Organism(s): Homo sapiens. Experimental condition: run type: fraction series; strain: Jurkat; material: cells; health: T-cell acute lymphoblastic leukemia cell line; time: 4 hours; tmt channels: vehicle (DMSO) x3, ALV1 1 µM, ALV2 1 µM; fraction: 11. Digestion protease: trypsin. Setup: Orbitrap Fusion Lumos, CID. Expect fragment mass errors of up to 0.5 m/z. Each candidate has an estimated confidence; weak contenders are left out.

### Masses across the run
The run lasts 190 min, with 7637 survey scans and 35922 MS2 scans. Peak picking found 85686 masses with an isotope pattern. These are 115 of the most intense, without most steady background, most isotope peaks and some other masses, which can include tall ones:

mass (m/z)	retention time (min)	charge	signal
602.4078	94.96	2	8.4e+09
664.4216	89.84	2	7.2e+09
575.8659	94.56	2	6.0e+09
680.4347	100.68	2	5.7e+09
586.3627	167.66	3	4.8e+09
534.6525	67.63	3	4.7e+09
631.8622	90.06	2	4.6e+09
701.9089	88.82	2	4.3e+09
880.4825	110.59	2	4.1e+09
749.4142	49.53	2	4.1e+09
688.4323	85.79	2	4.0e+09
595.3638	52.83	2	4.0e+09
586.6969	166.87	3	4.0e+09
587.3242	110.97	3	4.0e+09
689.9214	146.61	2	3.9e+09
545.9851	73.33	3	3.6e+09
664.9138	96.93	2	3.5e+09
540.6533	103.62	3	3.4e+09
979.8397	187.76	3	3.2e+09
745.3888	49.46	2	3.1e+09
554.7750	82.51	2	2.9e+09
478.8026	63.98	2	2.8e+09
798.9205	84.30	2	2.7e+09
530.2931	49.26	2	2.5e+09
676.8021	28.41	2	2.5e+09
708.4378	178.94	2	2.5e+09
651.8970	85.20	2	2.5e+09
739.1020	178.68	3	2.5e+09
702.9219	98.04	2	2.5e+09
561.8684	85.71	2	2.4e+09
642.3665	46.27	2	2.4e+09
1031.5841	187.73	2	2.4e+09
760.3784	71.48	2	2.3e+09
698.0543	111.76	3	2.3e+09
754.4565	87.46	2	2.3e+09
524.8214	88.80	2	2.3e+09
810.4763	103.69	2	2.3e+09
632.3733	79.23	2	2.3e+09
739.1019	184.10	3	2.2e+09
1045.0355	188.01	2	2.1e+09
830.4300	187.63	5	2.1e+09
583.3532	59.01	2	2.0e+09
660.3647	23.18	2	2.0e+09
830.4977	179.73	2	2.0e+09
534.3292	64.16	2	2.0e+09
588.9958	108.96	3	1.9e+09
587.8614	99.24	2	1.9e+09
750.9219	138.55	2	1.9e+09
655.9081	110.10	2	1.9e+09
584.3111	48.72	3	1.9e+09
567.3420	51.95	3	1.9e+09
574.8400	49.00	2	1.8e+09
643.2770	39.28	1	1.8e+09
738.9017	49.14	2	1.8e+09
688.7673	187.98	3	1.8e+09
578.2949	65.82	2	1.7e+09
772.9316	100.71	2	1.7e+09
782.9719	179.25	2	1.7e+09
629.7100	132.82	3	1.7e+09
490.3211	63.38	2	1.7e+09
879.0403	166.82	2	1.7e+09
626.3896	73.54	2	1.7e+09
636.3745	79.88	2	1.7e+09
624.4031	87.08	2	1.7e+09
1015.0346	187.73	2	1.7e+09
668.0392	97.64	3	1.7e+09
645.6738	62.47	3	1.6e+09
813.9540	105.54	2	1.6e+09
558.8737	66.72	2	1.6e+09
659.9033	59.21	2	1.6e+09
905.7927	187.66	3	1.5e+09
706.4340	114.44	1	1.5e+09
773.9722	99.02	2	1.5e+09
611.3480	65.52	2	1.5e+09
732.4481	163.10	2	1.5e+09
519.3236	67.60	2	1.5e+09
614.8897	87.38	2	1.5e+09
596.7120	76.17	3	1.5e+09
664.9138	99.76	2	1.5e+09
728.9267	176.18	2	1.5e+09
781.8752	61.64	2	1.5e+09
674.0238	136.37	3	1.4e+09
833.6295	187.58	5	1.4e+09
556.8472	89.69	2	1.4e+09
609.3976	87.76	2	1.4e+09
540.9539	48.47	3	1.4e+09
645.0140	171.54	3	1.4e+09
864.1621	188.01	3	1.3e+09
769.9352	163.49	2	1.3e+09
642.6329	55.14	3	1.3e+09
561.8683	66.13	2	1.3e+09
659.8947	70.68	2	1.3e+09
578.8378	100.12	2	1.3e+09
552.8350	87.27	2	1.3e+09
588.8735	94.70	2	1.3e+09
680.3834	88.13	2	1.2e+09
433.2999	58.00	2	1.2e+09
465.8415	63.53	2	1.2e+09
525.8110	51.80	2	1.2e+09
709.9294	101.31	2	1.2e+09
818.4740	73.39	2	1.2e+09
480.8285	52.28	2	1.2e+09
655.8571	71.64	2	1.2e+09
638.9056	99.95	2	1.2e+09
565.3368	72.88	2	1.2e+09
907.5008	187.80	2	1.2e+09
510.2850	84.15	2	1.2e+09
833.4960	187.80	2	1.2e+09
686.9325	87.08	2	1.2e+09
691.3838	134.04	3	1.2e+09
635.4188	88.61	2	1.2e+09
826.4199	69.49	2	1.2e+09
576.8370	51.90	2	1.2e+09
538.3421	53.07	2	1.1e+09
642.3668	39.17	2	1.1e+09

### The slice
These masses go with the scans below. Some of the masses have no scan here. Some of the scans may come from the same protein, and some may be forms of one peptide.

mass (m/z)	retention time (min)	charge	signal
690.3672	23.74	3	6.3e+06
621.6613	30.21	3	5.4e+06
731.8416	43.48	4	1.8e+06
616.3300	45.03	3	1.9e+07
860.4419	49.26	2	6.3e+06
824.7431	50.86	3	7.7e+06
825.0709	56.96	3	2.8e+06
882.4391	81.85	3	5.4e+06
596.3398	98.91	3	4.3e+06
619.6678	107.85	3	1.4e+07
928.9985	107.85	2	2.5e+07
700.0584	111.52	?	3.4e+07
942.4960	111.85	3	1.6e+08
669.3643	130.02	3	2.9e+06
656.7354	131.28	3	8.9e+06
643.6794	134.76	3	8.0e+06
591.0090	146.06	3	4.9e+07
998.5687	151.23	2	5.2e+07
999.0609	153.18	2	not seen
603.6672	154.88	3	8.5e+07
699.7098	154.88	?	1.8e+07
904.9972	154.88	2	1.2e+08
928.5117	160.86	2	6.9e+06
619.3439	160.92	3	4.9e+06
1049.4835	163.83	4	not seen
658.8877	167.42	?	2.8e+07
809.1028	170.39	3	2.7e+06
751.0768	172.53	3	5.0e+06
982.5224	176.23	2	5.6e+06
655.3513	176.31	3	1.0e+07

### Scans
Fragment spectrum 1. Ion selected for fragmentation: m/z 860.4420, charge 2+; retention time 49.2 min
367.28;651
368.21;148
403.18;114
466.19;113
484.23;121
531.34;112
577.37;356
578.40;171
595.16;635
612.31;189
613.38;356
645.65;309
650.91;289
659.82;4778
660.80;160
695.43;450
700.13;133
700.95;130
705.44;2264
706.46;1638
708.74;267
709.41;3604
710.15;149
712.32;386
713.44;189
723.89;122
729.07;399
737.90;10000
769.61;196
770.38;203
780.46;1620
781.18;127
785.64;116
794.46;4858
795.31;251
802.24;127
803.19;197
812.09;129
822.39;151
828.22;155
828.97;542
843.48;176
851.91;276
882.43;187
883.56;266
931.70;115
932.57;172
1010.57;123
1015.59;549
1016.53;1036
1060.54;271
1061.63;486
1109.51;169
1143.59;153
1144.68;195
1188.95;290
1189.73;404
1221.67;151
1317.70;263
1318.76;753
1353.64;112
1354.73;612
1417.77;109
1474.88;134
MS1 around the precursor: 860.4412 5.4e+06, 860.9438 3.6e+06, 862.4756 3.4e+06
What each peak is: y9 = 1015.59, b1 = 367.28, b3 = 577.37, b4 = 705.44, b7 = 1060.54, b9 = 1317.70, b9++ = 659.82, b1 iso1 = 368.21, b3 iso1 = 578.40
Possible sequences:
1. [TMT6plex]-HPLQPEEQEVGID, very strong

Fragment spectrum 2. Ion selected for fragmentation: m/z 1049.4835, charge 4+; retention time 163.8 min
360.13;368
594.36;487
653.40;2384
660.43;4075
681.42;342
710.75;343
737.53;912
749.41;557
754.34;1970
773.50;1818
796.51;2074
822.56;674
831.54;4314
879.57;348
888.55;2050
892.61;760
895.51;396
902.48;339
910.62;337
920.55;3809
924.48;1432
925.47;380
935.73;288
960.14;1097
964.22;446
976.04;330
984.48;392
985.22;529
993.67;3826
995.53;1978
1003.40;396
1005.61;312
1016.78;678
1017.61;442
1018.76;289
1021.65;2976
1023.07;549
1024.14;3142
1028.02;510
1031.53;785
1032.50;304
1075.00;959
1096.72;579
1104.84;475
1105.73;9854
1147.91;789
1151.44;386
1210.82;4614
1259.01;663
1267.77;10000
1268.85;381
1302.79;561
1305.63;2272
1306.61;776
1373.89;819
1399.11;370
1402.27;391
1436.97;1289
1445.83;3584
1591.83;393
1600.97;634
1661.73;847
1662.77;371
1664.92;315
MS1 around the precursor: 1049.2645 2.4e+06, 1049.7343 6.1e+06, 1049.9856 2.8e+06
What each peak is: y5 = 594.36, y6 = 754.34, y8 = 924.48, y9 = 995.53, y11 = 1151.44, y13 = 1305.63, y17 = 1661.73, y17++ = 831.54, y18++ = 888.55, y20++ = 993.67, y21++ = 1075.00, y25++ = 1302.79, b5 = 681.42, b13 = 1591.83, b13++ = 796.51, b15++ = 895.51, b16++ = 960.14, b17++ = 1024.14, b18++ = 1105.73, b20++ = 1210.82, b21++ = 1267.77, b23++ = 1373.89, b24++ = 1402.27, b29++ = 1600.97, b31++ = 1664.92, y20-H2O++ = 984.48, b10++ or y13++ = 653.40, b25-H2O++ or y28-H2O++ = 1436.97, y28++ or b25++ = 1445.83, y8 iso1 = 925.47, y13 iso1 = 1306.61, y17 iso1 = 1662.77
Possible sequences:
1. [TMT6plex]-GLAPLHWADDDGNPTEQYPLNPN[Deamidated]GSPGGVAGIC[Carbamidomethyl]SC[Carbamidomethyl]DGR, strong

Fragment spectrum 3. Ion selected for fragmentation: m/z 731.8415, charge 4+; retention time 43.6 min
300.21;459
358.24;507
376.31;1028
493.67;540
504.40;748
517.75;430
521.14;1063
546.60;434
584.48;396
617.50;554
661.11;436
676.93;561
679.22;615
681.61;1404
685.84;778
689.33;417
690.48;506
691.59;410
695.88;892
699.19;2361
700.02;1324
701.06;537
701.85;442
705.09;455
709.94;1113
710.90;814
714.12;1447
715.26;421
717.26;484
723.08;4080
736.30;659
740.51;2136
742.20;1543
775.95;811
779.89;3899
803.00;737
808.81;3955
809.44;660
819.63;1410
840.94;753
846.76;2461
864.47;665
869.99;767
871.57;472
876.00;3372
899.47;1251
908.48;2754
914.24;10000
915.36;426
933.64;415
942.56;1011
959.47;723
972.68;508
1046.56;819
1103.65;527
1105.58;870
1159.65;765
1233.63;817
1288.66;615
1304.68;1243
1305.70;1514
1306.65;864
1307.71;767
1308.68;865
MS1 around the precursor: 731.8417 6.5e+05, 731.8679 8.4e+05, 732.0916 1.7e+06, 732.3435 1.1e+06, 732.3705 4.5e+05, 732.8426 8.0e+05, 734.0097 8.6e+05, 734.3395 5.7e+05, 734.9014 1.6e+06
What each peak is: none
Possible sequences: unknown

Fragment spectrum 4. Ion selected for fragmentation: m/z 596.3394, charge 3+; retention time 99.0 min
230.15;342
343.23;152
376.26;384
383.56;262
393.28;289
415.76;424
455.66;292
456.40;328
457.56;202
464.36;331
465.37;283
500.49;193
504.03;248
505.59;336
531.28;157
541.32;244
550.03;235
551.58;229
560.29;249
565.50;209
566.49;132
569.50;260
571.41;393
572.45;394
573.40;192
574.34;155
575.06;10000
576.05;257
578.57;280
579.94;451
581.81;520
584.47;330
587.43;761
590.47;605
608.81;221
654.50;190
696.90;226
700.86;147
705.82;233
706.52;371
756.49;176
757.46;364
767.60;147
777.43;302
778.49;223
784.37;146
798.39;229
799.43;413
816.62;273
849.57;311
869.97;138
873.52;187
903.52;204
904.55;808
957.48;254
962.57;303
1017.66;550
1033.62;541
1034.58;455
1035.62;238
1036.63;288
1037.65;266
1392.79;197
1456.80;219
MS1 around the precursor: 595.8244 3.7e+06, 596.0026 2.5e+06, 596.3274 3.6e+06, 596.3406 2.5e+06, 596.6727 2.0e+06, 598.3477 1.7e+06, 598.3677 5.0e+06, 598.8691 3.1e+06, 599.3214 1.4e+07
What each peak is: y4 = 575.06, y7 = 873.52, b3 = 541.32, b4 = 654.50, b5 = 767.60, y4 iso1 = 576.05
Possible sequences:
1. [TMT6plex]-TPLLLM[Oxidation]LGQEDRR, weak
2. [TMT6plex]-IGC[Carbamidomethyl]AFTRFQTK[TMT6plex], very weak
The fragments do not clearly separate these candidates.

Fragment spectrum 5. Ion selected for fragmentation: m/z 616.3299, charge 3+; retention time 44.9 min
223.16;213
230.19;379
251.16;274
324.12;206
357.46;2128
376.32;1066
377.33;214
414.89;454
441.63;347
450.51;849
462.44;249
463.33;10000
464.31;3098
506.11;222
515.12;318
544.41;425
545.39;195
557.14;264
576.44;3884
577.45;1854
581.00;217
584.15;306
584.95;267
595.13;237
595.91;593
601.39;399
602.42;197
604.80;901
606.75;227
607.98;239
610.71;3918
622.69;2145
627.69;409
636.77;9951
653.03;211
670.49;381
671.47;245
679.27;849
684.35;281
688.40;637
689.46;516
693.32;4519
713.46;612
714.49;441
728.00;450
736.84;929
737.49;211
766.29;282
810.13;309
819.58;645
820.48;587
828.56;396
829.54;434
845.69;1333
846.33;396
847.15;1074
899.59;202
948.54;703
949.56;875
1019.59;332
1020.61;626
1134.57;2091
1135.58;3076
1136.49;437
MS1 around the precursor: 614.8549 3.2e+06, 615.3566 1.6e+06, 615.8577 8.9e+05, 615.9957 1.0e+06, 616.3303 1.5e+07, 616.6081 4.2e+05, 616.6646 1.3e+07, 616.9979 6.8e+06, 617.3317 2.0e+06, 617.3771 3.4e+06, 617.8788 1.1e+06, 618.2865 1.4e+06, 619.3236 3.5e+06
What each peak is: y1 = 376.32, y2 = 463.33, y3 = 576.44, y4 = 713.46, y4++ = 357.46, y5 = 828.56, y6 = 899.59, y6++ = 450.51, y12++ = 737.49, b4 = 544.41, b5 = 601.39, b6 = 688.40, b7 = 819.58, b8 = 948.54, b9 = 1019.59, b10 = 1134.57, b11++ = 636.77, b12++ = 693.32, b13++ = 736.84, b6-H2O = 670.49, p-H2O+++ = 610.71, y1 iso1 = 377.33, y2 iso1 = 464.31, b4 iso1 = 545.39, y3 iso1 = 577.45, b5 iso1 = 602.42
Possible sequences:
1. [TMT6plex]-SGGIGSMEADHISK[TMT6plex], very strong

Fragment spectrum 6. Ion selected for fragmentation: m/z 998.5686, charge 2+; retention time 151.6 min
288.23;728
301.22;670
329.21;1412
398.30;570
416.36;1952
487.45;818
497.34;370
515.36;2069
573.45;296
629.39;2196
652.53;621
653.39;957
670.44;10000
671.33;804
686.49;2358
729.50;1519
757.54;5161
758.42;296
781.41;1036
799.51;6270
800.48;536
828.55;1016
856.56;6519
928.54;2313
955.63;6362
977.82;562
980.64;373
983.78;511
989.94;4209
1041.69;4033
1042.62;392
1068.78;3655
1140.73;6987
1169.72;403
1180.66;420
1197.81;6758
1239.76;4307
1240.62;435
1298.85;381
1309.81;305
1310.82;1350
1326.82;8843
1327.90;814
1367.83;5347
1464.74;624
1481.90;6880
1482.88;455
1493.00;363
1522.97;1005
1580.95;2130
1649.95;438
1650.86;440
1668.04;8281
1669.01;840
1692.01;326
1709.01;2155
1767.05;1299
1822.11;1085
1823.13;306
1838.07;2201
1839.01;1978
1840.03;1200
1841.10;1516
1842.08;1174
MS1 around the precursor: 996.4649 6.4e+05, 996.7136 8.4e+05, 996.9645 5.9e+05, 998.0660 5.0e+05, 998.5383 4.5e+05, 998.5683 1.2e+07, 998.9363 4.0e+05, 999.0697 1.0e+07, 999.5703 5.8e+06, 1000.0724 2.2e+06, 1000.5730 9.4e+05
What each peak is: y2 = 288.23, y5 = 573.45, y6 = 670.44, y7 = 799.51, y8 = 928.54, y9 = 1041.69, y10 = 1140.73, y11 = 1239.76, y12 = 1310.82, y13 = 1367.83, y14 = 1481.90, y15 = 1580.95, y16 = 1668.04, b1 = 329.21, b2 = 416.36, b3 = 515.36, b4 = 629.39, b5 = 686.49, b6 = 757.54, b7 = 856.56, b8 = 955.63, b9 = 1068.78, b10 = 1197.81, b11 = 1326.82, b13 = 1522.97, b15 = 1709.01, b16 = 1822.11, y6-H2O = 652.53, y6-NH3 = 653.39, y7-H2O = 781.41, y14-NH3 = 1464.74, y16-H2O = 1649.95, b2-H2O = 398.30, b3-H2O = 497.34, b10-NH3 = 1180.66, b11-NH3 = 1309.81, b15-NH3 = 1692.01, a1 = 301.22, a3 = 487.45, a6 = 729.50, a7 = 828.55, a10 = 1169.72, a11 = 1298.85, p-H2O++ = 989.94, y6 iso1 = 671.33, b6 iso1 = 758.42, y7 iso1 = 800.48, y9 iso1 = 1042.62, y11 iso1 = 1240.62, b11 iso1 = 1327.90, y14 iso1 = 1482.88, y16 iso1 = 1669.01, b16 iso1 = 1823.13
Possible sequences:
1. [TMT6plex]-VSVNGAVVLEEPVGELR, very strong

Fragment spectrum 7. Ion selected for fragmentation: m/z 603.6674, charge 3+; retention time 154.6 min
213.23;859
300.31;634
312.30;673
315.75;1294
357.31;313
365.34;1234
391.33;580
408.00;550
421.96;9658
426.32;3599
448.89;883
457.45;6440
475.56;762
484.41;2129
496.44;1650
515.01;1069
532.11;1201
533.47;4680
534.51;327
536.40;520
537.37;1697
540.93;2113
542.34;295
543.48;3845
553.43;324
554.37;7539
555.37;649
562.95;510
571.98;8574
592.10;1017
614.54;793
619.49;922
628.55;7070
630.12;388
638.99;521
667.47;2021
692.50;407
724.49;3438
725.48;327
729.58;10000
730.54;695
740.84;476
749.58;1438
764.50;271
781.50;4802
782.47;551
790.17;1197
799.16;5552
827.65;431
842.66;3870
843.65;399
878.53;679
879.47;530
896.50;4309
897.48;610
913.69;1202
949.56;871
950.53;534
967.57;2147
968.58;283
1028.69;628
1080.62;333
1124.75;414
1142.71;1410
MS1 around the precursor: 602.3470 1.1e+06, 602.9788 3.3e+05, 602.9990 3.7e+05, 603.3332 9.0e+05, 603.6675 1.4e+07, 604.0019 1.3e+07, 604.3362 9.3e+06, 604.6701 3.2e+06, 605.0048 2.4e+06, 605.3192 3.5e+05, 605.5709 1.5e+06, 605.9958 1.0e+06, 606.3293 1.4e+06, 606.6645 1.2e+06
What each peak is: y2 = 213.23, y3 = 312.30, y4 = 426.32, y5 = 554.37, y6 = 667.47, y7 = 724.49, y8 = 781.50, y8++ = 391.33, y9 = 896.50, y9++ = 448.89, y10 = 967.57, y10++ = 484.41, y11 = 1080.62, y11++ = 540.93, y13++ = 638.99, b3 = 533.47, b4++ = 315.75, b5 = 729.58, b5++ = 365.34, b6 = 842.66, b6++ = 421.96, b7 = 913.69, b7++ = 457.45, b8 = 1028.69, b8++ = 515.01, b9++ = 543.48, b10 = 1142.71, b10++ = 571.98, b11++ = 628.55, b12++ = 692.50, b13++ = 749.58, b14++ = 799.16, b15++ = 827.65, y5-H2O = 536.40, y5-NH3 = 537.37, y8-NH3 = 764.50, y9-H2O = 878.53, y10-H2O = 949.56, y11-H2O++ = 532.11, b10-H2O = 1124.75, b10-H2O++ = 562.95, b11-H2O++ = 619.49, b14-H2O++ = 790.17, y5 iso1 = 555.37, y7 iso1 = 725.48, b5 iso1 = 730.54, y8 iso1 = 782.47, b6 iso1 = 843.65, y9 iso1 = 897.48, y10 iso1 = 968.58
Possible sequences:
1. [TMT6plex]-FGVPVIADGGIQNVGH, very strong

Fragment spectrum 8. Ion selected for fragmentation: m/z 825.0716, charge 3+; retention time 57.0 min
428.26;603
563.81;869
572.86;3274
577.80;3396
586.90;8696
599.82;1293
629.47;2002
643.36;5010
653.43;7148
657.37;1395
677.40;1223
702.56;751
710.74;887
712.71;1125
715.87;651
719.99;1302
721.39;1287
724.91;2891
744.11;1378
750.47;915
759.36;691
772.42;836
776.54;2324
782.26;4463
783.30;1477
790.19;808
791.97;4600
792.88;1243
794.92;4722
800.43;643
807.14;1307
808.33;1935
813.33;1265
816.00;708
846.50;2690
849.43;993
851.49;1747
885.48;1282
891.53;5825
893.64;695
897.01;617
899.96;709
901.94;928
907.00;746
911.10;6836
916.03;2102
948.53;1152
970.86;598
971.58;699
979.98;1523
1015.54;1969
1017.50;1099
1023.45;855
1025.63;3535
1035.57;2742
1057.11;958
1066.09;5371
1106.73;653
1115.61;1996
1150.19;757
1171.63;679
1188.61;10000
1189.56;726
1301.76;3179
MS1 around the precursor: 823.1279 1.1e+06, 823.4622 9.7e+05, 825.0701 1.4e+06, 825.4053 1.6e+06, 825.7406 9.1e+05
What each peak is: y4 = 428.26, y6 = 653.43, y9 = 1025.63, y10 = 1188.61, y11 = 1301.76, y14++ = 791.97, y15++ = 849.43, y16+++ = 599.82, b4 = 677.40, b5 = 776.54, b6 = 891.53, b7 = 948.53, b9++ = 586.90, b10++ = 643.36, b11++ = 724.91, b13++ = 846.50, b14++ = 911.10, b16++ = 1023.45, b19++ = 1150.19, y8-H2O = 893.64, y10-NH3 = 1171.63, b8-H2O = 1017.50, b11-H2O++ = 715.87, b14-H2O++ = 901.94, y12++ or y19+++ = 719.99, b12++ or y7 = 782.26, b8 or y18++ = 1035.57, y10 iso1 = 1189.56
Possible sequences:
1. [TMT6plex]-SSLC[Carbamidomethyl]VN[Deamidated]GSHIYNEEPQGPVR, very strong

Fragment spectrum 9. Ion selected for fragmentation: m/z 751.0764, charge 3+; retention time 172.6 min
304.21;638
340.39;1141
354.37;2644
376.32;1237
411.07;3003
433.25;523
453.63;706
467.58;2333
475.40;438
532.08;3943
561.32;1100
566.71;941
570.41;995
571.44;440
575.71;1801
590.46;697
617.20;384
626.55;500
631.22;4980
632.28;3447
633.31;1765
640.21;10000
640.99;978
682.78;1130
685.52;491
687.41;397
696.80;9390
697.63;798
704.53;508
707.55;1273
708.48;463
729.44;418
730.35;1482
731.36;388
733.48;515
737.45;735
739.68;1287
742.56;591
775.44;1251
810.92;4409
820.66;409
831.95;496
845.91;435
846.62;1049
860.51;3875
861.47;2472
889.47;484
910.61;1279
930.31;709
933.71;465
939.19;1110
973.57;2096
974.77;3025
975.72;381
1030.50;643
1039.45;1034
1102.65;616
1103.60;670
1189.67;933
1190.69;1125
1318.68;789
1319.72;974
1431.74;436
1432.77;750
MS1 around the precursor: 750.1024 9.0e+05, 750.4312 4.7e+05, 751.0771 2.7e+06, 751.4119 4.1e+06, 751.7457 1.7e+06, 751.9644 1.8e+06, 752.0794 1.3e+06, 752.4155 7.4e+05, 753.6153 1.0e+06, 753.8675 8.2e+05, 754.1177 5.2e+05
What each peak is: y2 = 304.21, y3 = 433.25, y4 = 561.32, y7 = 860.51, y8 = 973.57, y9 = 1102.65, y10 = 1189.67, y11 = 1318.68, y12 = 1431.74, b3 = 570.41, b4 = 707.55, b4++ = 354.37, b5 = 820.66, b5++ = 411.07, b6 = 933.71, b6++ = 467.58, b7++ = 532.08, b8++ = 575.71, b9++ = 640.21, b10++ = 696.80, b12++ = 810.92, b13++ = 845.91, b15++ = 974.77, b16++ = 1039.45, y6-H2O = 729.44, y6-NH3 = 730.35, b8-H2O++ = 566.71, b9-H2O++ = 631.22, b3 iso1 = 571.44, b4 iso1 = 708.48, y6-NH3 iso1 = 731.36, y7 iso1 = 861.47
Possible sequences:
1. [TMT6plex]-VQLHLIESEILDAQEER, very strong

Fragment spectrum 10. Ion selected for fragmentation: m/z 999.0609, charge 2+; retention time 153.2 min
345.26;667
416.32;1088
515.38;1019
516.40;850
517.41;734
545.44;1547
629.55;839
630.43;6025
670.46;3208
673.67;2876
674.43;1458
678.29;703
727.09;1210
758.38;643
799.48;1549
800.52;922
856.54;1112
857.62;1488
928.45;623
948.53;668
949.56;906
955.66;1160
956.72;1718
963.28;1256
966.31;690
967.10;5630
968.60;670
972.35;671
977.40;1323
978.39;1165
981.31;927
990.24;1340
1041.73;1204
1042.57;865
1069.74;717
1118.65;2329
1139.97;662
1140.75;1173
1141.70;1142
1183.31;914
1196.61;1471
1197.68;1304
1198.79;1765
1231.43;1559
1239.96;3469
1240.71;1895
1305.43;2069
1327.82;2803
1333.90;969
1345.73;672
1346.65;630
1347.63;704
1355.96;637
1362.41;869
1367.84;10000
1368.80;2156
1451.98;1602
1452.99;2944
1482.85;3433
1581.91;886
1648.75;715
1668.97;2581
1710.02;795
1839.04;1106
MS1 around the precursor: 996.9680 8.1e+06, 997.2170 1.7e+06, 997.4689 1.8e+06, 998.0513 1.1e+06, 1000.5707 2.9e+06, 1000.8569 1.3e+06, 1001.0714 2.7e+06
Against scan 6, this peptide measures about 0.98 Da heavier. Recurring here: that scan's b3, y6, y7, y8, y9, y10, y11 and y13.
What each peak is: y6 = 670.46, y7 = 799.48, y8 = 928.45, y9 = 1041.73, y10 = 1140.75, y11 = 1239.96, y13 = 1367.84, y14 = 1482.85, y15 = 1581.91, y16 = 1668.97, b2 = 416.32, b3 = 515.38, b4 = 630.43, b6 = 758.38, b7 = 857.62, b8 = 956.72, b9 = 1069.74, b10 = 1198.79, b11 = 1327.82, b15 = 1710.02, p-H2O++ = 990.24, y7 iso1 = 800.52, y9 iso1 = 1042.57, y13 iso1 = 1368.80
Possible sequences:
1. [TMT6plex]-VSVN[Deamidated]GAVVLEEPVGELR, very strong

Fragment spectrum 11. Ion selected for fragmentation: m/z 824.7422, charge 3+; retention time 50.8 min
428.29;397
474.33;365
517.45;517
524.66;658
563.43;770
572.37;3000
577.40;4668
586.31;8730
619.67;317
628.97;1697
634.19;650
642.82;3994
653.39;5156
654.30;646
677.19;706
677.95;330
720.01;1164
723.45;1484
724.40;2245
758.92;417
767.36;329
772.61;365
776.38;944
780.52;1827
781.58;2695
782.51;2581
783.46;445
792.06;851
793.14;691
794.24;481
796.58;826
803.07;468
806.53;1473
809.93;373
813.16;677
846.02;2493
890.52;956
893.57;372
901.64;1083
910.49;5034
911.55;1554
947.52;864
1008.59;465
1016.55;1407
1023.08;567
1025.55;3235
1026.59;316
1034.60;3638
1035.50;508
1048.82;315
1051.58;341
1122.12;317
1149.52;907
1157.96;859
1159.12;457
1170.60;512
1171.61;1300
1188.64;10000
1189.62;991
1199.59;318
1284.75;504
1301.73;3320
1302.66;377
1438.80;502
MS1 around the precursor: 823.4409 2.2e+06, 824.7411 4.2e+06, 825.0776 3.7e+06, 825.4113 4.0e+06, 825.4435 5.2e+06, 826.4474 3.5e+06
Relative to scan 8, this peptide measures about 0.99 Da lighter. Recurring here: that scan's b13++, b16++, y4, y6, y9, y10, y11 and y14++.
What each peak is: y4 = 428.29, y6 = 653.39, y7 = 782.51, y8 = 911.55, y9 = 1025.55, y10 = 1188.64, y11 = 1301.73, y12 = 1438.80, y12++ = 720.01, y14++ = 792.06, b3 = 517.45, b5 = 776.38, b6 = 890.52, b7 = 947.52, b8 = 1034.60, b9 = 1171.61, b9++ = 586.31, b10 = 1284.75, b10++ = 642.82, b11++ = 724.40, b12++ = 781.58, b13++ = 846.02, b14++ = 910.49, b16++ = 1023.08, b17++ = 1051.58, b19++ = 1149.52, y8-H2O = 893.57, y9-NH3 = 1008.59, y10-H2O = 1170.60, b8-H2O = 1016.55, b14-H2O++ = 901.64, y6 iso1 = 654.30, y7 iso1 = 783.46, y9 iso1 = 1026.59, b8 iso1 = 1035.50, y10 iso1 = 1189.62, y11 iso1 = 1302.66
Possible sequences:
1. [TMT6plex]-SSLC[Carbamidomethyl]VNGSHIYNEEPQGPVR, very strong

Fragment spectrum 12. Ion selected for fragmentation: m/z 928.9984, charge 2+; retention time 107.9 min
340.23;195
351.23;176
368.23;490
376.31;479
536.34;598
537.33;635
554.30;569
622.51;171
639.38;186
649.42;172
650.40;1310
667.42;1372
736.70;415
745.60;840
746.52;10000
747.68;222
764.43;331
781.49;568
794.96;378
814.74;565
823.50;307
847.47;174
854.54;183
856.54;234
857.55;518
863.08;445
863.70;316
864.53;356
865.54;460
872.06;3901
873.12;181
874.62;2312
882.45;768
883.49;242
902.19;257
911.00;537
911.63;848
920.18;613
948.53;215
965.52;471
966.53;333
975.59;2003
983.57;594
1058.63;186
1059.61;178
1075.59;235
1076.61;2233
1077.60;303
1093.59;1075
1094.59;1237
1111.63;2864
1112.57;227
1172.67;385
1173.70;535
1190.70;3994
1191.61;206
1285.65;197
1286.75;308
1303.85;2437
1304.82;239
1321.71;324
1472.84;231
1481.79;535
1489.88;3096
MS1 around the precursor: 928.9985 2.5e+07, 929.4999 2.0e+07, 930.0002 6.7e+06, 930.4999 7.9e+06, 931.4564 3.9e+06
What each peak is: y1 = 376.31, y4 = 746.52, y5 = 874.62, y6 = 975.59, y7 = 1076.61, y8 = 1190.70, y9 = 1303.85, y10 = 1489.88, y10++ = 745.60, y11++ = 794.96, y12++ = 823.50, y13++ = 872.06, b4 = 368.23, b5 = 554.30, b6 = 667.42, b7 = 781.49, b8 = 882.45, b9 = 983.57, b10 = 1111.63, b12 = 1321.71, b13 = 1481.79, y5-H2O = 856.54, y5-NH3 = 857.55, y7-H2O = 1058.63, y8-H2O = 1172.67, y8-NH3 = 1173.70, y9-NH3 = 1286.75, y10-NH3 = 1472.84, y13-H2O++ = 863.08, b4-NH3 = 351.23, b5-NH3 = 537.33, b6-NH3 = 650.40, b7-NH3 = 764.43, b8-H2O = 864.53, b8-NH3 = 865.54, b9-H2O = 965.52, b10-H2O = 1093.59, b10-NH3 = 1094.59, a4 = 340.23, a6 = 639.38, p-H2O++ = 920.18, y4 iso1 = 747.68, b8 iso1 = 883.49, y7 iso1 = 1077.60, b10 iso1 = 1112.57
Possible sequences:
1. NPGVWLNTTQPLC[Carbamidomethyl]K[TMT6plex], very strong

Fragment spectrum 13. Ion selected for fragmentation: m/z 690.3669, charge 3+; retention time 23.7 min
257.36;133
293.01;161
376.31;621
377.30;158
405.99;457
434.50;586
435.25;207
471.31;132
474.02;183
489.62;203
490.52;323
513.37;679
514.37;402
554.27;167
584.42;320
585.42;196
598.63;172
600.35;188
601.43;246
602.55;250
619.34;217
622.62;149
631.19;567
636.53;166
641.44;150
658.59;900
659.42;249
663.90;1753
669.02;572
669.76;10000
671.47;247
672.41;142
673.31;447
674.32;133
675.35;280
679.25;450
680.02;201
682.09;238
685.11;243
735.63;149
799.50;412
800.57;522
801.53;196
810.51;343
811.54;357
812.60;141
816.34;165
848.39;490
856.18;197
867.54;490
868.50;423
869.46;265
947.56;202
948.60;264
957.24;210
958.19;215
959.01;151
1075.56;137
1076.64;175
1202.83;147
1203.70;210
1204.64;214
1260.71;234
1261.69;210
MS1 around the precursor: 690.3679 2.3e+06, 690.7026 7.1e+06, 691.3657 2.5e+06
What each peak is: y1 = 376.31, y2 = 513.37, y3 = 584.42, y5 = 810.51, y6 = 867.54, b4 = 671.47, b5 = 799.50, b10-H2O++ = 669.76, y1 iso1 = 377.30, b4 iso1 = 672.41
Possible sequences:
1. [TMT6plex]-LQEAQM[Oxidation]QQGPEAHK[TMT6plex], strong

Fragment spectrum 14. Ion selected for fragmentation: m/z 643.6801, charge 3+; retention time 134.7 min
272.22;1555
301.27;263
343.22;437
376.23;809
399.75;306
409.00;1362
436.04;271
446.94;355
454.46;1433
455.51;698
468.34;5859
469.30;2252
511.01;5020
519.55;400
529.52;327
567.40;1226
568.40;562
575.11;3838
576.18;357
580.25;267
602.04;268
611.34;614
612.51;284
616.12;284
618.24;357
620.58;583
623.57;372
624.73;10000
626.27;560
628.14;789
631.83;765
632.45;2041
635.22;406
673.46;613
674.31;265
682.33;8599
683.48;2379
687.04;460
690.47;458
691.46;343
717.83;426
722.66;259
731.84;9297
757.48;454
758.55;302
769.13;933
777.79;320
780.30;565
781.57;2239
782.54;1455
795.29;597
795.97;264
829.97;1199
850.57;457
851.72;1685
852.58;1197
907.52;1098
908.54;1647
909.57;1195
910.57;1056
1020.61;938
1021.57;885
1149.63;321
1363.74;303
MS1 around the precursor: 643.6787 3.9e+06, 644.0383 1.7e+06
What each peak is: y2 = 272.22, y4 = 468.34, y5 = 567.40, y7 = 781.57, y11++ = 620.58, b1 = 301.27, b5 = 690.47, b6 = 850.57, b7 = 907.52, b7++ = 454.46, b8 = 1020.61, b8++ = 511.01, b9++ = 575.11, b10++ = 624.73, b12++ = 731.84, y11-H2O++ = 611.34, y6 or b11++ = 682.33, y4 iso1 = 469.30, y5 iso1 = 568.40, y7 iso1 = 782.54
Possible sequences:
1. [TMT6plex]-AFAGNC[Carbamidomethyl]GLQVDVPVPR, very strong

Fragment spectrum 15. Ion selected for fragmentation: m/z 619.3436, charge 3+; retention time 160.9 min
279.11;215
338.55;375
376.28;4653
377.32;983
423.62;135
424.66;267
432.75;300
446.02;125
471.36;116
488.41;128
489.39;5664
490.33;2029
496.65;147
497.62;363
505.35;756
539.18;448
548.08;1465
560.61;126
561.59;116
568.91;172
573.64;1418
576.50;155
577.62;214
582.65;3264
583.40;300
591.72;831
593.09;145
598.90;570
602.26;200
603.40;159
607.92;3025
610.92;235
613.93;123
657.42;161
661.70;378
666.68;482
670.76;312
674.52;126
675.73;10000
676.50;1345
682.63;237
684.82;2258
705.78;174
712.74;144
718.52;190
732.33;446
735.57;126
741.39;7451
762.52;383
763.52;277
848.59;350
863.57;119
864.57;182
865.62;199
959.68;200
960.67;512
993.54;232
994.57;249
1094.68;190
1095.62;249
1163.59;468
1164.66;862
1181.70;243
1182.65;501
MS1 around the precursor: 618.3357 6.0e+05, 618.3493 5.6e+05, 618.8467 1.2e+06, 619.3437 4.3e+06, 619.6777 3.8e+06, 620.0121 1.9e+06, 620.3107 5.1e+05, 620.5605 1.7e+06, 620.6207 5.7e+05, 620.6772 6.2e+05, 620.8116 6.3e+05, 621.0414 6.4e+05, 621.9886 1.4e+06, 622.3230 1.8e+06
What each peak is: y1 = 376.28, y2 = 489.39, y4 = 762.52, b6 = 993.54, b7++ = 548.08, b8 = 1181.70, b8++ = 591.72, b8-H2O = 1163.59, b8-NH3 = 1164.66, b8-H2O++ = 582.65, y3 or b9-H2O++ = 675.73, y1 iso1 = 377.32, y2 iso1 = 490.33
Possible sequences:
1. [TMT6plex]-LQC[Carbamidomethyl]SFQTSWLK[TMT6plex], very strong

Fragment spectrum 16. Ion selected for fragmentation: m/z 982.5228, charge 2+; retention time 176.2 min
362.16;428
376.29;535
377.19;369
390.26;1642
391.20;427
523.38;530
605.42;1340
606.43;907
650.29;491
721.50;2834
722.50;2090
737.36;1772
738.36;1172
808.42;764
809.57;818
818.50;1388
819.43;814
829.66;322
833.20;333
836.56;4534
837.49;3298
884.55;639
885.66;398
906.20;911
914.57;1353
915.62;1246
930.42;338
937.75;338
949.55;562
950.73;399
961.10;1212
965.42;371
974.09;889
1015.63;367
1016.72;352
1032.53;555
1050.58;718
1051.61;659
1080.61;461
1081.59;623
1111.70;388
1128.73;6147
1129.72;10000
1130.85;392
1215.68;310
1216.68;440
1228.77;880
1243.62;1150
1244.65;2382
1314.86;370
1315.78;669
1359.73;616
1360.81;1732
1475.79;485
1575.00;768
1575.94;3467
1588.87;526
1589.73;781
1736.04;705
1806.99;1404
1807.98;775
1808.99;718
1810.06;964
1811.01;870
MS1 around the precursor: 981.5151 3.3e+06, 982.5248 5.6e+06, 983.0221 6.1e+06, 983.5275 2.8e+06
What each peak is: y1 = 376.29, y2 = 523.38, y4 = 721.50, y5 = 884.55, y7 = 1128.73, y9 = 1314.86, y11 = 1575.00, b1 = 390.26, b3 = 650.29, b4 = 737.36, b5 = 836.56, b7 = 1080.61, b8 = 1243.62, b11 = 1588.87, y7-NH3 = 1111.70, y8-H2O++ = 605.42, b5-H2O = 818.50, a1 = 362.16, a5 = 808.42, a8 = 1215.68, b1 iso1 = 391.20, b5-H2O iso1 = 819.43, y5 iso1 = 885.66
Possible sequences:
1. [TMT6plex]-C[Carbamidomethyl]PYSVPFYPTFK[TMT6plex], very strong

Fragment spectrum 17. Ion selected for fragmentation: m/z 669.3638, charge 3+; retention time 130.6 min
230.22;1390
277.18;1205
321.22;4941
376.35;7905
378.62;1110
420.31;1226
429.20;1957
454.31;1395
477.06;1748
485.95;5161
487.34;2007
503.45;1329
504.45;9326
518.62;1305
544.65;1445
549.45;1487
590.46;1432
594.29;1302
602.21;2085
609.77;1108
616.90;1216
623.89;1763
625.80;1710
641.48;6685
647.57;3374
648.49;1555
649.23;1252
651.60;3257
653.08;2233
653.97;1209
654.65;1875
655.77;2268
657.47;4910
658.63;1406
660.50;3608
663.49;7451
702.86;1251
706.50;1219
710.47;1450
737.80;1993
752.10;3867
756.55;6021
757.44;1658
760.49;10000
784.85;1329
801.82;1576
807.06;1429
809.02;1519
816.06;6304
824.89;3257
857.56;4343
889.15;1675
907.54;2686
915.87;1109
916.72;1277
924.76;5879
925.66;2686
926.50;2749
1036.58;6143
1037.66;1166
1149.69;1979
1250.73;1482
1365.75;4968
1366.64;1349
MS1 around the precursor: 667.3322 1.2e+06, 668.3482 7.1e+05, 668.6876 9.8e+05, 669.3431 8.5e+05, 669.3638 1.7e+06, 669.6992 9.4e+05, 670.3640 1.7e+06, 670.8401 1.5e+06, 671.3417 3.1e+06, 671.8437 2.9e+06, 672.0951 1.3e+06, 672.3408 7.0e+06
What each peak is: y1 = 376.35, y2 = 504.45, y3 = 641.48, y3++ = 321.22, y4 = 756.55, y5 = 857.56, y6++ = 485.95, y8++ = 623.89, y12++ = 809.02, b2 = 503.45, b3 = 590.46, b5 = 760.49, b6 = 907.54, b7 = 1036.58, b8 = 1149.69, b9 = 1250.73, b9++ = 625.80, b10 = 1365.75, b11++ = 752.10, b12++ = 816.06, y2-NH3 = 487.34, b9-H2O++ = 616.90, b12-H2O++ = 807.06, b6++ or y9+++ = 454.31, p-H2O+++ = 663.49, y4 iso1 = 757.44, b7 iso1 = 1037.66, b10 iso1 = 1366.64
Possible sequences:
1. [TMT6plex]-C[Carbamidomethyl]ISGIFELTDHQK[TMT6plex], very strong

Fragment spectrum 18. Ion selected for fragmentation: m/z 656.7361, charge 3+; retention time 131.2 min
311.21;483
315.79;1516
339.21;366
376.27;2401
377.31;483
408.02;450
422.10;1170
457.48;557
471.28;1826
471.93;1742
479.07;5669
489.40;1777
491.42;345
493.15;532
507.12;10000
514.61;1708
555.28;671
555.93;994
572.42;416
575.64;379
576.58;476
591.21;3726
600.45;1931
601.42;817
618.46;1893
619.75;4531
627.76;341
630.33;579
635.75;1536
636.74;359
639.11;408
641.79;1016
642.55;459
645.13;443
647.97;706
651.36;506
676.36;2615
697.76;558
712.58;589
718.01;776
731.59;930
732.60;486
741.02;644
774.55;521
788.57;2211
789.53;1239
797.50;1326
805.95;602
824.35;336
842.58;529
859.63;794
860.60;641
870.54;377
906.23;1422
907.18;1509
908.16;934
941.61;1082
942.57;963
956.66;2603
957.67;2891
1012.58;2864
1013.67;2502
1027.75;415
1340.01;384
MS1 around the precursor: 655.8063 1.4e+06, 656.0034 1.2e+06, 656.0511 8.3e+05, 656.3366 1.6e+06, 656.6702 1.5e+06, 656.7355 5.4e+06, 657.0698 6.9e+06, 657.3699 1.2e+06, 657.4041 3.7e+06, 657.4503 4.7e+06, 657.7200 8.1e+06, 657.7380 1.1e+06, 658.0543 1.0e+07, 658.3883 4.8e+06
What each peak is: y1 = 376.27, y2 = 489.40, y3 = 618.46, y4 = 731.59, y5 = 788.57, y6 = 859.63, y7 = 956.66, y7++ = 479.07, y8 = 1027.75, y8++ = 514.61, b3 = 630.33, b3++ = 315.79, b5++ = 422.10, b6 = 941.61, b7 = 1012.58, b7++ = 507.12, b9++ = 591.21, b10++ = 619.75, b11++ = 676.36, y3-H2O = 600.45, y1 iso1 = 377.31, y4 iso1 = 732.60, y5 iso1 = 789.53
Possible sequences:
1. [TMT6plex]-REDLVVAPAGIT[Formyl]LK[TMT6plex], strong

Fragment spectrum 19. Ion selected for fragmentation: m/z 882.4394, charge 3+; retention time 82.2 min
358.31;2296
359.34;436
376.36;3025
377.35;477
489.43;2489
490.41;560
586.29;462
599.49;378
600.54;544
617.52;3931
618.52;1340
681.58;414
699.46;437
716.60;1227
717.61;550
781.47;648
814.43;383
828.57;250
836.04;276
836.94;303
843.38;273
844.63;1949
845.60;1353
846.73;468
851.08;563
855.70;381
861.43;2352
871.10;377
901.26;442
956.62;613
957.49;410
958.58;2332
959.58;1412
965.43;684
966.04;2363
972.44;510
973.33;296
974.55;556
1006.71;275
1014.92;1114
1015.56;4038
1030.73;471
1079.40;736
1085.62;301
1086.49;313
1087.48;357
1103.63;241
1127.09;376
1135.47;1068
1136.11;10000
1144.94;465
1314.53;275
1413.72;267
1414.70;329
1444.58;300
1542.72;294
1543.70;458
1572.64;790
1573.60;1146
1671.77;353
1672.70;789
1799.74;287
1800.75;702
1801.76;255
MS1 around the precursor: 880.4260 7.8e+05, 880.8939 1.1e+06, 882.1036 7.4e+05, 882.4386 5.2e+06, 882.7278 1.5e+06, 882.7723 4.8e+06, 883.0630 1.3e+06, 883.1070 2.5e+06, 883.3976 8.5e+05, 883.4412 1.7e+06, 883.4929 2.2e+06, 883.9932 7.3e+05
What each peak is: y1 = 376.36, y2 = 489.43, y3 = 617.52, y4 = 716.60, y5 = 845.60, y7 = 1103.63, b1 = 358.31, b6 = 958.58, b10 = 1413.72, b11 = 1542.72, b12 = 1671.77, b13 = 1800.75, b14++ = 965.43, b15++ = 1014.92, y3-H2O = 599.49, y3-NH3 = 600.54, y5-NH3 = 828.57, y7-H2O = 1085.62, y12++ or b5 = 844.63, b17++ or y17-H2O++ = 1135.47, y1 iso1 = 377.35, y2 iso1 = 490.41, y3 iso1 = 618.52, y4 iso1 = 717.61, y5 iso1 = 846.73, b6 iso1 = 959.58, b13 iso1 = 1801.76
Possible sequences:
1. [TMT6plex]-QPPEYNPNDEEEEEVQLK[TMT6plex], very strong

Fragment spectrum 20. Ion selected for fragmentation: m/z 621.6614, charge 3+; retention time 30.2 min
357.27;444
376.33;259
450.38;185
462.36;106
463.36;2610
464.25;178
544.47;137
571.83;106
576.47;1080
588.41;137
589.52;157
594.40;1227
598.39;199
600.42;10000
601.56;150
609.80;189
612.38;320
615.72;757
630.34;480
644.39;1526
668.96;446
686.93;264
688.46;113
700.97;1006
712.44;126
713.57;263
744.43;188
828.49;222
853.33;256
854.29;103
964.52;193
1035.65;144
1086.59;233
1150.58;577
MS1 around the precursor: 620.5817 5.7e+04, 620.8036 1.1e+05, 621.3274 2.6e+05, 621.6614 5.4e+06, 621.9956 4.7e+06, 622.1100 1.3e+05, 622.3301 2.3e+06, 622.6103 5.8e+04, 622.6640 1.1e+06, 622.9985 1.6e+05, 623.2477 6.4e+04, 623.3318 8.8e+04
Compared with scan 5, the neutral mass is about 15.99 Da heavier. Shared peaks include scan 5's b6, y1, y2, y3, y4 and y5. Moved by the same mass, divided by the ion's charge: scan 5's b8 to 964.52, b10 to 1150.58, b11++ to 644.39, b12++ to 700.97.
What each peak is: y1 = 376.33, y2 = 463.36, y3 = 576.47, y4 = 713.57, y5 = 828.49, b6 = 688.46, b8 = 964.52, b10 = 1150.58, b11++ = 644.39, b12++ = 700.97, p-H2O+++ = 615.72, y2 iso1 = 464.25
Possible sequences:
1. [TMT6plex]-SGGIGSM[Oxidation]EADHISK[TMT6plex], very strong

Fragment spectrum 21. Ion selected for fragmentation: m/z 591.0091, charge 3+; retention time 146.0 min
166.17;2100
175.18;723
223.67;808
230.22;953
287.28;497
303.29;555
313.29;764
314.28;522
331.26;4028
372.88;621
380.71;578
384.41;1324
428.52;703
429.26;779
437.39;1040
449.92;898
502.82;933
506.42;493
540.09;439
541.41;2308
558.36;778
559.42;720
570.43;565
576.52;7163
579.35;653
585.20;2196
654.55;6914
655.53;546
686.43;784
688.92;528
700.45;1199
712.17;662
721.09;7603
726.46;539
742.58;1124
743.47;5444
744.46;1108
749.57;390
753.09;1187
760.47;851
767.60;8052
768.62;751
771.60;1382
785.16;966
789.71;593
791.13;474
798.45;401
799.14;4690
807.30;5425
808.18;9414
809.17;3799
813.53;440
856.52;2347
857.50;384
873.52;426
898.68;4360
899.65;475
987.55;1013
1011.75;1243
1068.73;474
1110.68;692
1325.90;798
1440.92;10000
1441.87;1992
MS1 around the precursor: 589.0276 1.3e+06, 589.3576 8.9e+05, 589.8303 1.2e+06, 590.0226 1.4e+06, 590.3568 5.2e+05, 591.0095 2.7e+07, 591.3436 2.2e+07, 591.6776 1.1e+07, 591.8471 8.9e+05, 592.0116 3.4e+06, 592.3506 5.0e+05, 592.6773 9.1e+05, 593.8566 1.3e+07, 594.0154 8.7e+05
What each peak is: y1 = 175.18, y3++ = 223.67, y6 = 760.47, y6++ = 380.71, y7 = 873.52, y7++ = 437.39, y8++ = 502.82, b3 = 541.41, b4 = 654.55, b5 = 767.60, b5++ = 384.41, b6 = 898.68, b6++ = 449.92, b7 = 1011.75, b7++ = 506.42, b8 = 1068.73, b10 = 1325.90, b12++ = 799.14, y2-H2O = 313.29, y4-NH3 = 558.36, y5-NH3 = 686.43, y6-NH3 = 743.47, y7-NH3 = 856.52, y8-NH3 = 987.55, b5-H2O = 749.57, a1 = 303.29, y2++ or b1++ = 166.17, y2 or b1 = 331.26, y12++ or b11++ = 721.09, y12 or b11 = 1440.92, p-H2O+++ = 585.20, b4 iso1 = 655.53, y6-NH3 iso1 = 744.46, b5 iso1 = 768.62, y7-NH3 iso1 = 857.50, b6 iso1 = 899.65
Possible sequences:
1. [TMT6plex]-TPLLLMLGQEDRR, very strong

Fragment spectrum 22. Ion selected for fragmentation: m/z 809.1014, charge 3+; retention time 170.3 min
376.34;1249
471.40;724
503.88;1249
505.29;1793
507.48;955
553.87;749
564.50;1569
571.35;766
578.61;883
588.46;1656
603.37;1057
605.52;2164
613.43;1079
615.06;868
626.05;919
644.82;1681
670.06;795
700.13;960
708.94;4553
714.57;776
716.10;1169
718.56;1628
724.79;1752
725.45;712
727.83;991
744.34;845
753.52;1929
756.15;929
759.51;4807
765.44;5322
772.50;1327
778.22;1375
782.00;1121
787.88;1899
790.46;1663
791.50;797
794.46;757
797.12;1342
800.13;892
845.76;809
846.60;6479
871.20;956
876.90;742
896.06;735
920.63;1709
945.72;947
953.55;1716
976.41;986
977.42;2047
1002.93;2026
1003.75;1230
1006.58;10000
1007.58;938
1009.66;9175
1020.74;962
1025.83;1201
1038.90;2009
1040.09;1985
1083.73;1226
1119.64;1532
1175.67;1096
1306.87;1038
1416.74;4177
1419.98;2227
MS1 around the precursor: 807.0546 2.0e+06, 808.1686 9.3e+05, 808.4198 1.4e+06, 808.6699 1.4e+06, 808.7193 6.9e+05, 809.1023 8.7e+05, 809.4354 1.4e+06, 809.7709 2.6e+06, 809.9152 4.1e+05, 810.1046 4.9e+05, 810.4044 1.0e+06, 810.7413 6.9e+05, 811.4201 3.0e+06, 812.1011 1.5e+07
What each peak is: y6 = 772.50, y8 = 1006.58, y8++ = 503.88, y9 = 1119.64, y12 = 1416.74, y12++ = 708.94, y13++ = 790.46, b3 = 605.52, b4 = 718.56, b5 = 846.60, b6 = 1009.66, b7++ = 553.87, b9 = 1306.87, b10 = 1419.98, b13++ = 896.06, b16++ = 1083.73, b17+++ = 765.44, y12-H2O++ = 700.13, b8-H2O = 1175.67, y8 iso1 = 1007.58
Possible sequences:
1. [TMT6plex]-IVYLQYPSLIPHHQC[Carbamidomethyl]SQL, very strong

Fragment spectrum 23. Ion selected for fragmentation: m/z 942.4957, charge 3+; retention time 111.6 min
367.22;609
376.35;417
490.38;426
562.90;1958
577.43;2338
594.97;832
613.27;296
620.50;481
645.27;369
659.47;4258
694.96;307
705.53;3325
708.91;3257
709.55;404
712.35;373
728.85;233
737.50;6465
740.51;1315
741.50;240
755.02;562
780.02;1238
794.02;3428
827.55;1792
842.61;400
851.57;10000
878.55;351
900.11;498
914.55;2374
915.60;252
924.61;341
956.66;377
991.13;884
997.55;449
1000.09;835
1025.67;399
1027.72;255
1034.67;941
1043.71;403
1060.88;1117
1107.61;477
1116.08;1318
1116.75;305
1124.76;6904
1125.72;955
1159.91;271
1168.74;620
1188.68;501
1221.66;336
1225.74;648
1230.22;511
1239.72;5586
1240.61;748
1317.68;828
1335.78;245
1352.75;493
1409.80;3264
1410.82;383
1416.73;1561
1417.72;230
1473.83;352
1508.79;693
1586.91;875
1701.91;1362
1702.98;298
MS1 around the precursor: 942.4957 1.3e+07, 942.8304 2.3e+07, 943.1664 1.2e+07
Against scan 1, the neutral mass is about 1105.60 Da heavier. The peaks in common include that scan's b1, b9 and b9++.
What each peak is: y1 = 376.35, y2 = 490.38, y4 = 740.51, y5 = 827.55, y6 = 914.55, y7 = 1027.72, y8 = 1124.76, y8++ = 562.90, y9 = 1239.72, y9++ = 620.50, y10 = 1352.75, y11 = 1409.80, y12 = 1508.79, y12++ = 755.02, y20++ = 1230.22, b1 = 367.22, b8 = 1188.68, b8++ = 594.97, b9 = 1317.68, b9++ = 659.47, b10 = 1416.73, b10++ = 708.91, b11 = 1473.83, b11++ = 737.50, b12 = 1586.91, b12++ = 794.02, b13 = 1701.91, b13++ = 851.57, b14++ = 900.11, b15++ = 956.66, b16++ = 1000.09, b19++ = 1168.74, b20++ = 1225.74, y8-NH3 = 1107.61, y10-NH3 = 1335.78, b13-H2O++ = 842.61, b16-H2O++ = 991.13, b17-H2O++ = 1034.67, y3 or b3 = 577.43, b4 or y11++ = 705.53, y18-H2O++ or b18-H2O++ = 1116.08, y4 iso1 = 741.50, y6 iso1 = 915.60, y8 iso1 = 1125.72, y9 iso1 = 1240.61, y11 iso1 = 1410.82, b10 iso1 = 1417.72, b13 iso1 = 1702.98
Possible sequences:
1. [TMT6plex]-HPLQPEEQEVGIDPLSSYSNK[TMT6plex], very strong

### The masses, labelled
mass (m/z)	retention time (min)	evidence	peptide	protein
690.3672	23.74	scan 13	[TMT6plex]-LQEAQM[Oxidation]QQGPEAHK[TMT6plex]	GLE1
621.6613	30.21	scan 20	[TMT6plex]-SGGIGSM[Oxidation]EADHISK[TMT6plex]	PFAS
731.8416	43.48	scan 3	unlabelled	-
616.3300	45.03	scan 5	[TMT6plex]-SGGIGSMEADHISK[TMT6plex]	PFAS
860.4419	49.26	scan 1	[TMT6plex]-HPLQPEEQEVGID	TBC1D5
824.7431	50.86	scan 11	[TMT6plex]-SSLC[Carbamidomethyl]VNGSHIYNEEPQGPVR	RAB11FIP5
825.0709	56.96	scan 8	[TMT6plex]-SSLC[Carbamidomethyl]VN[Deamidated]GSHIYNEEPQGPVR	RAB11FIP5
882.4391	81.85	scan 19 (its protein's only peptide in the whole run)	[TMT6plex]-QPPEYNPNDEEEEEVQLK[TMT6plex]	KMT2A (rests on one peptide)
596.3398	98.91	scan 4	[TMT6plex]-TPLLLM[Oxidation]LGQEDRR (only a guess)	APEH, if the peptide is right
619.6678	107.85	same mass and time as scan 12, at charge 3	NPGVWLNTTQPLC[Carbamidomethyl]K[TMT6plex]	MBD3
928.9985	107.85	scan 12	NPGVWLNTTQPLC[Carbamidomethyl]K[TMT6plex]	MBD3
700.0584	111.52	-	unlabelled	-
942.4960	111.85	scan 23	[TMT6plex]-HPLQPEEQEVGIDPLSSYSNK[TMT6plex]	TBC1D5
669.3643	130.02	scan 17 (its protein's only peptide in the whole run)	[TMT6plex]-C[Carbamidomethyl]ISGIFELTDHQK[TMT6plex]	RPGRIP1L (rests on one peptide)
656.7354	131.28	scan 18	[TMT6plex]-REDLVVAPAGIT[Formyl]LK[TMT6plex]	IMPDH2
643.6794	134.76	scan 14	[TMT6plex]-AFAGNC[Carbamidomethyl]GLQVDVPVPR	PFAS
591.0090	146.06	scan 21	[TMT6plex]-TPLLLMLGQEDRR	APEH
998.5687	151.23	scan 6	[TMT6plex]-VSVNGAVVLEEPVGELR	PFAS
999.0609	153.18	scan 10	[TMT6plex]-VSVN[Deamidated]GAVVLEEPVGELR	PFAS
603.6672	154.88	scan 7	[TMT6plex]-FGVPVIADGGIQNVGH	IMPDH2
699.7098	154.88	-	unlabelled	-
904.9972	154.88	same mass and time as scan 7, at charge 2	[TMT6plex]-FGVPVIADGGIQNVGH	IMPDH2
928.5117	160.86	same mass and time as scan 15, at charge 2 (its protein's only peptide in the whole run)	[TMT6plex]-LQC[Carbamidomethyl]SFQTSWLK[TMT6plex]	ZBTB10 (rests on one peptide)
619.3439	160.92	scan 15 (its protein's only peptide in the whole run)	[TMT6plex]-LQC[Carbamidomethyl]SFQTSWLK[TMT6plex]	ZBTB10 (rests on one peptide)
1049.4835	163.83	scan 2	[TMT6plex]-GLAPLHWADDDGNPTEQYPLNPN[Deamidated]GSPGGVAGIC[Carbamidomethyl]SC[Carbamidomethyl]DGR	PFAS
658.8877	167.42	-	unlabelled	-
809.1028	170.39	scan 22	[TMT6plex]-IVYLQYPSLIPHHQC[Carbamidomethyl]SQL	APEH
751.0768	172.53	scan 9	[TMT6plex]-VQLHLIESEILDAQEER	WDR19
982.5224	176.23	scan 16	[TMT6plex]-C[Carbamidomethyl]PYSVPFYPTFK[TMT6plex]	GLE1
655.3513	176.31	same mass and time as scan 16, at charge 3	[TMT6plex]-C[Carbamidomethyl]PYSVPFYPTFK[TMT6plex]	GLE1

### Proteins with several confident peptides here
- Scans 1 and 23: 2 peptides of TBC1 domain family member 5 (TBC1D5, Q92609). These scans cover residues 10-30 of its 795 residues.
- Scans 2, 5, 6, 10, 14 and 20: 4 peptides of Phosphoribosylformylglycinamidine synthase (PFAS, O15067). These scans cover residues 427-440, 923-938, 992-1008 and 1253-1290 of its 1338 residues.
- Scans 7 and 18: 2 peptides of Inosine-5'-monophosphate dehydrogenase 2 (IMPDH2, P12268). These scans cover residues 182-195 and 357-372 of its 514 residues.
- Scans 13 and 16: 2 peptides of mRNA export factor GLE1 (GLE1, Q53GS7). These scans cover residues 348-361 and 528-539 of its 698 residues.
- Scans 21 and 22: 2 peptides of Acylamino-acid-releasing enzyme (APEH, P13798). These scans cover residues 314-331 and 665-677 of its 732 residues. Scan 4 may belong here too.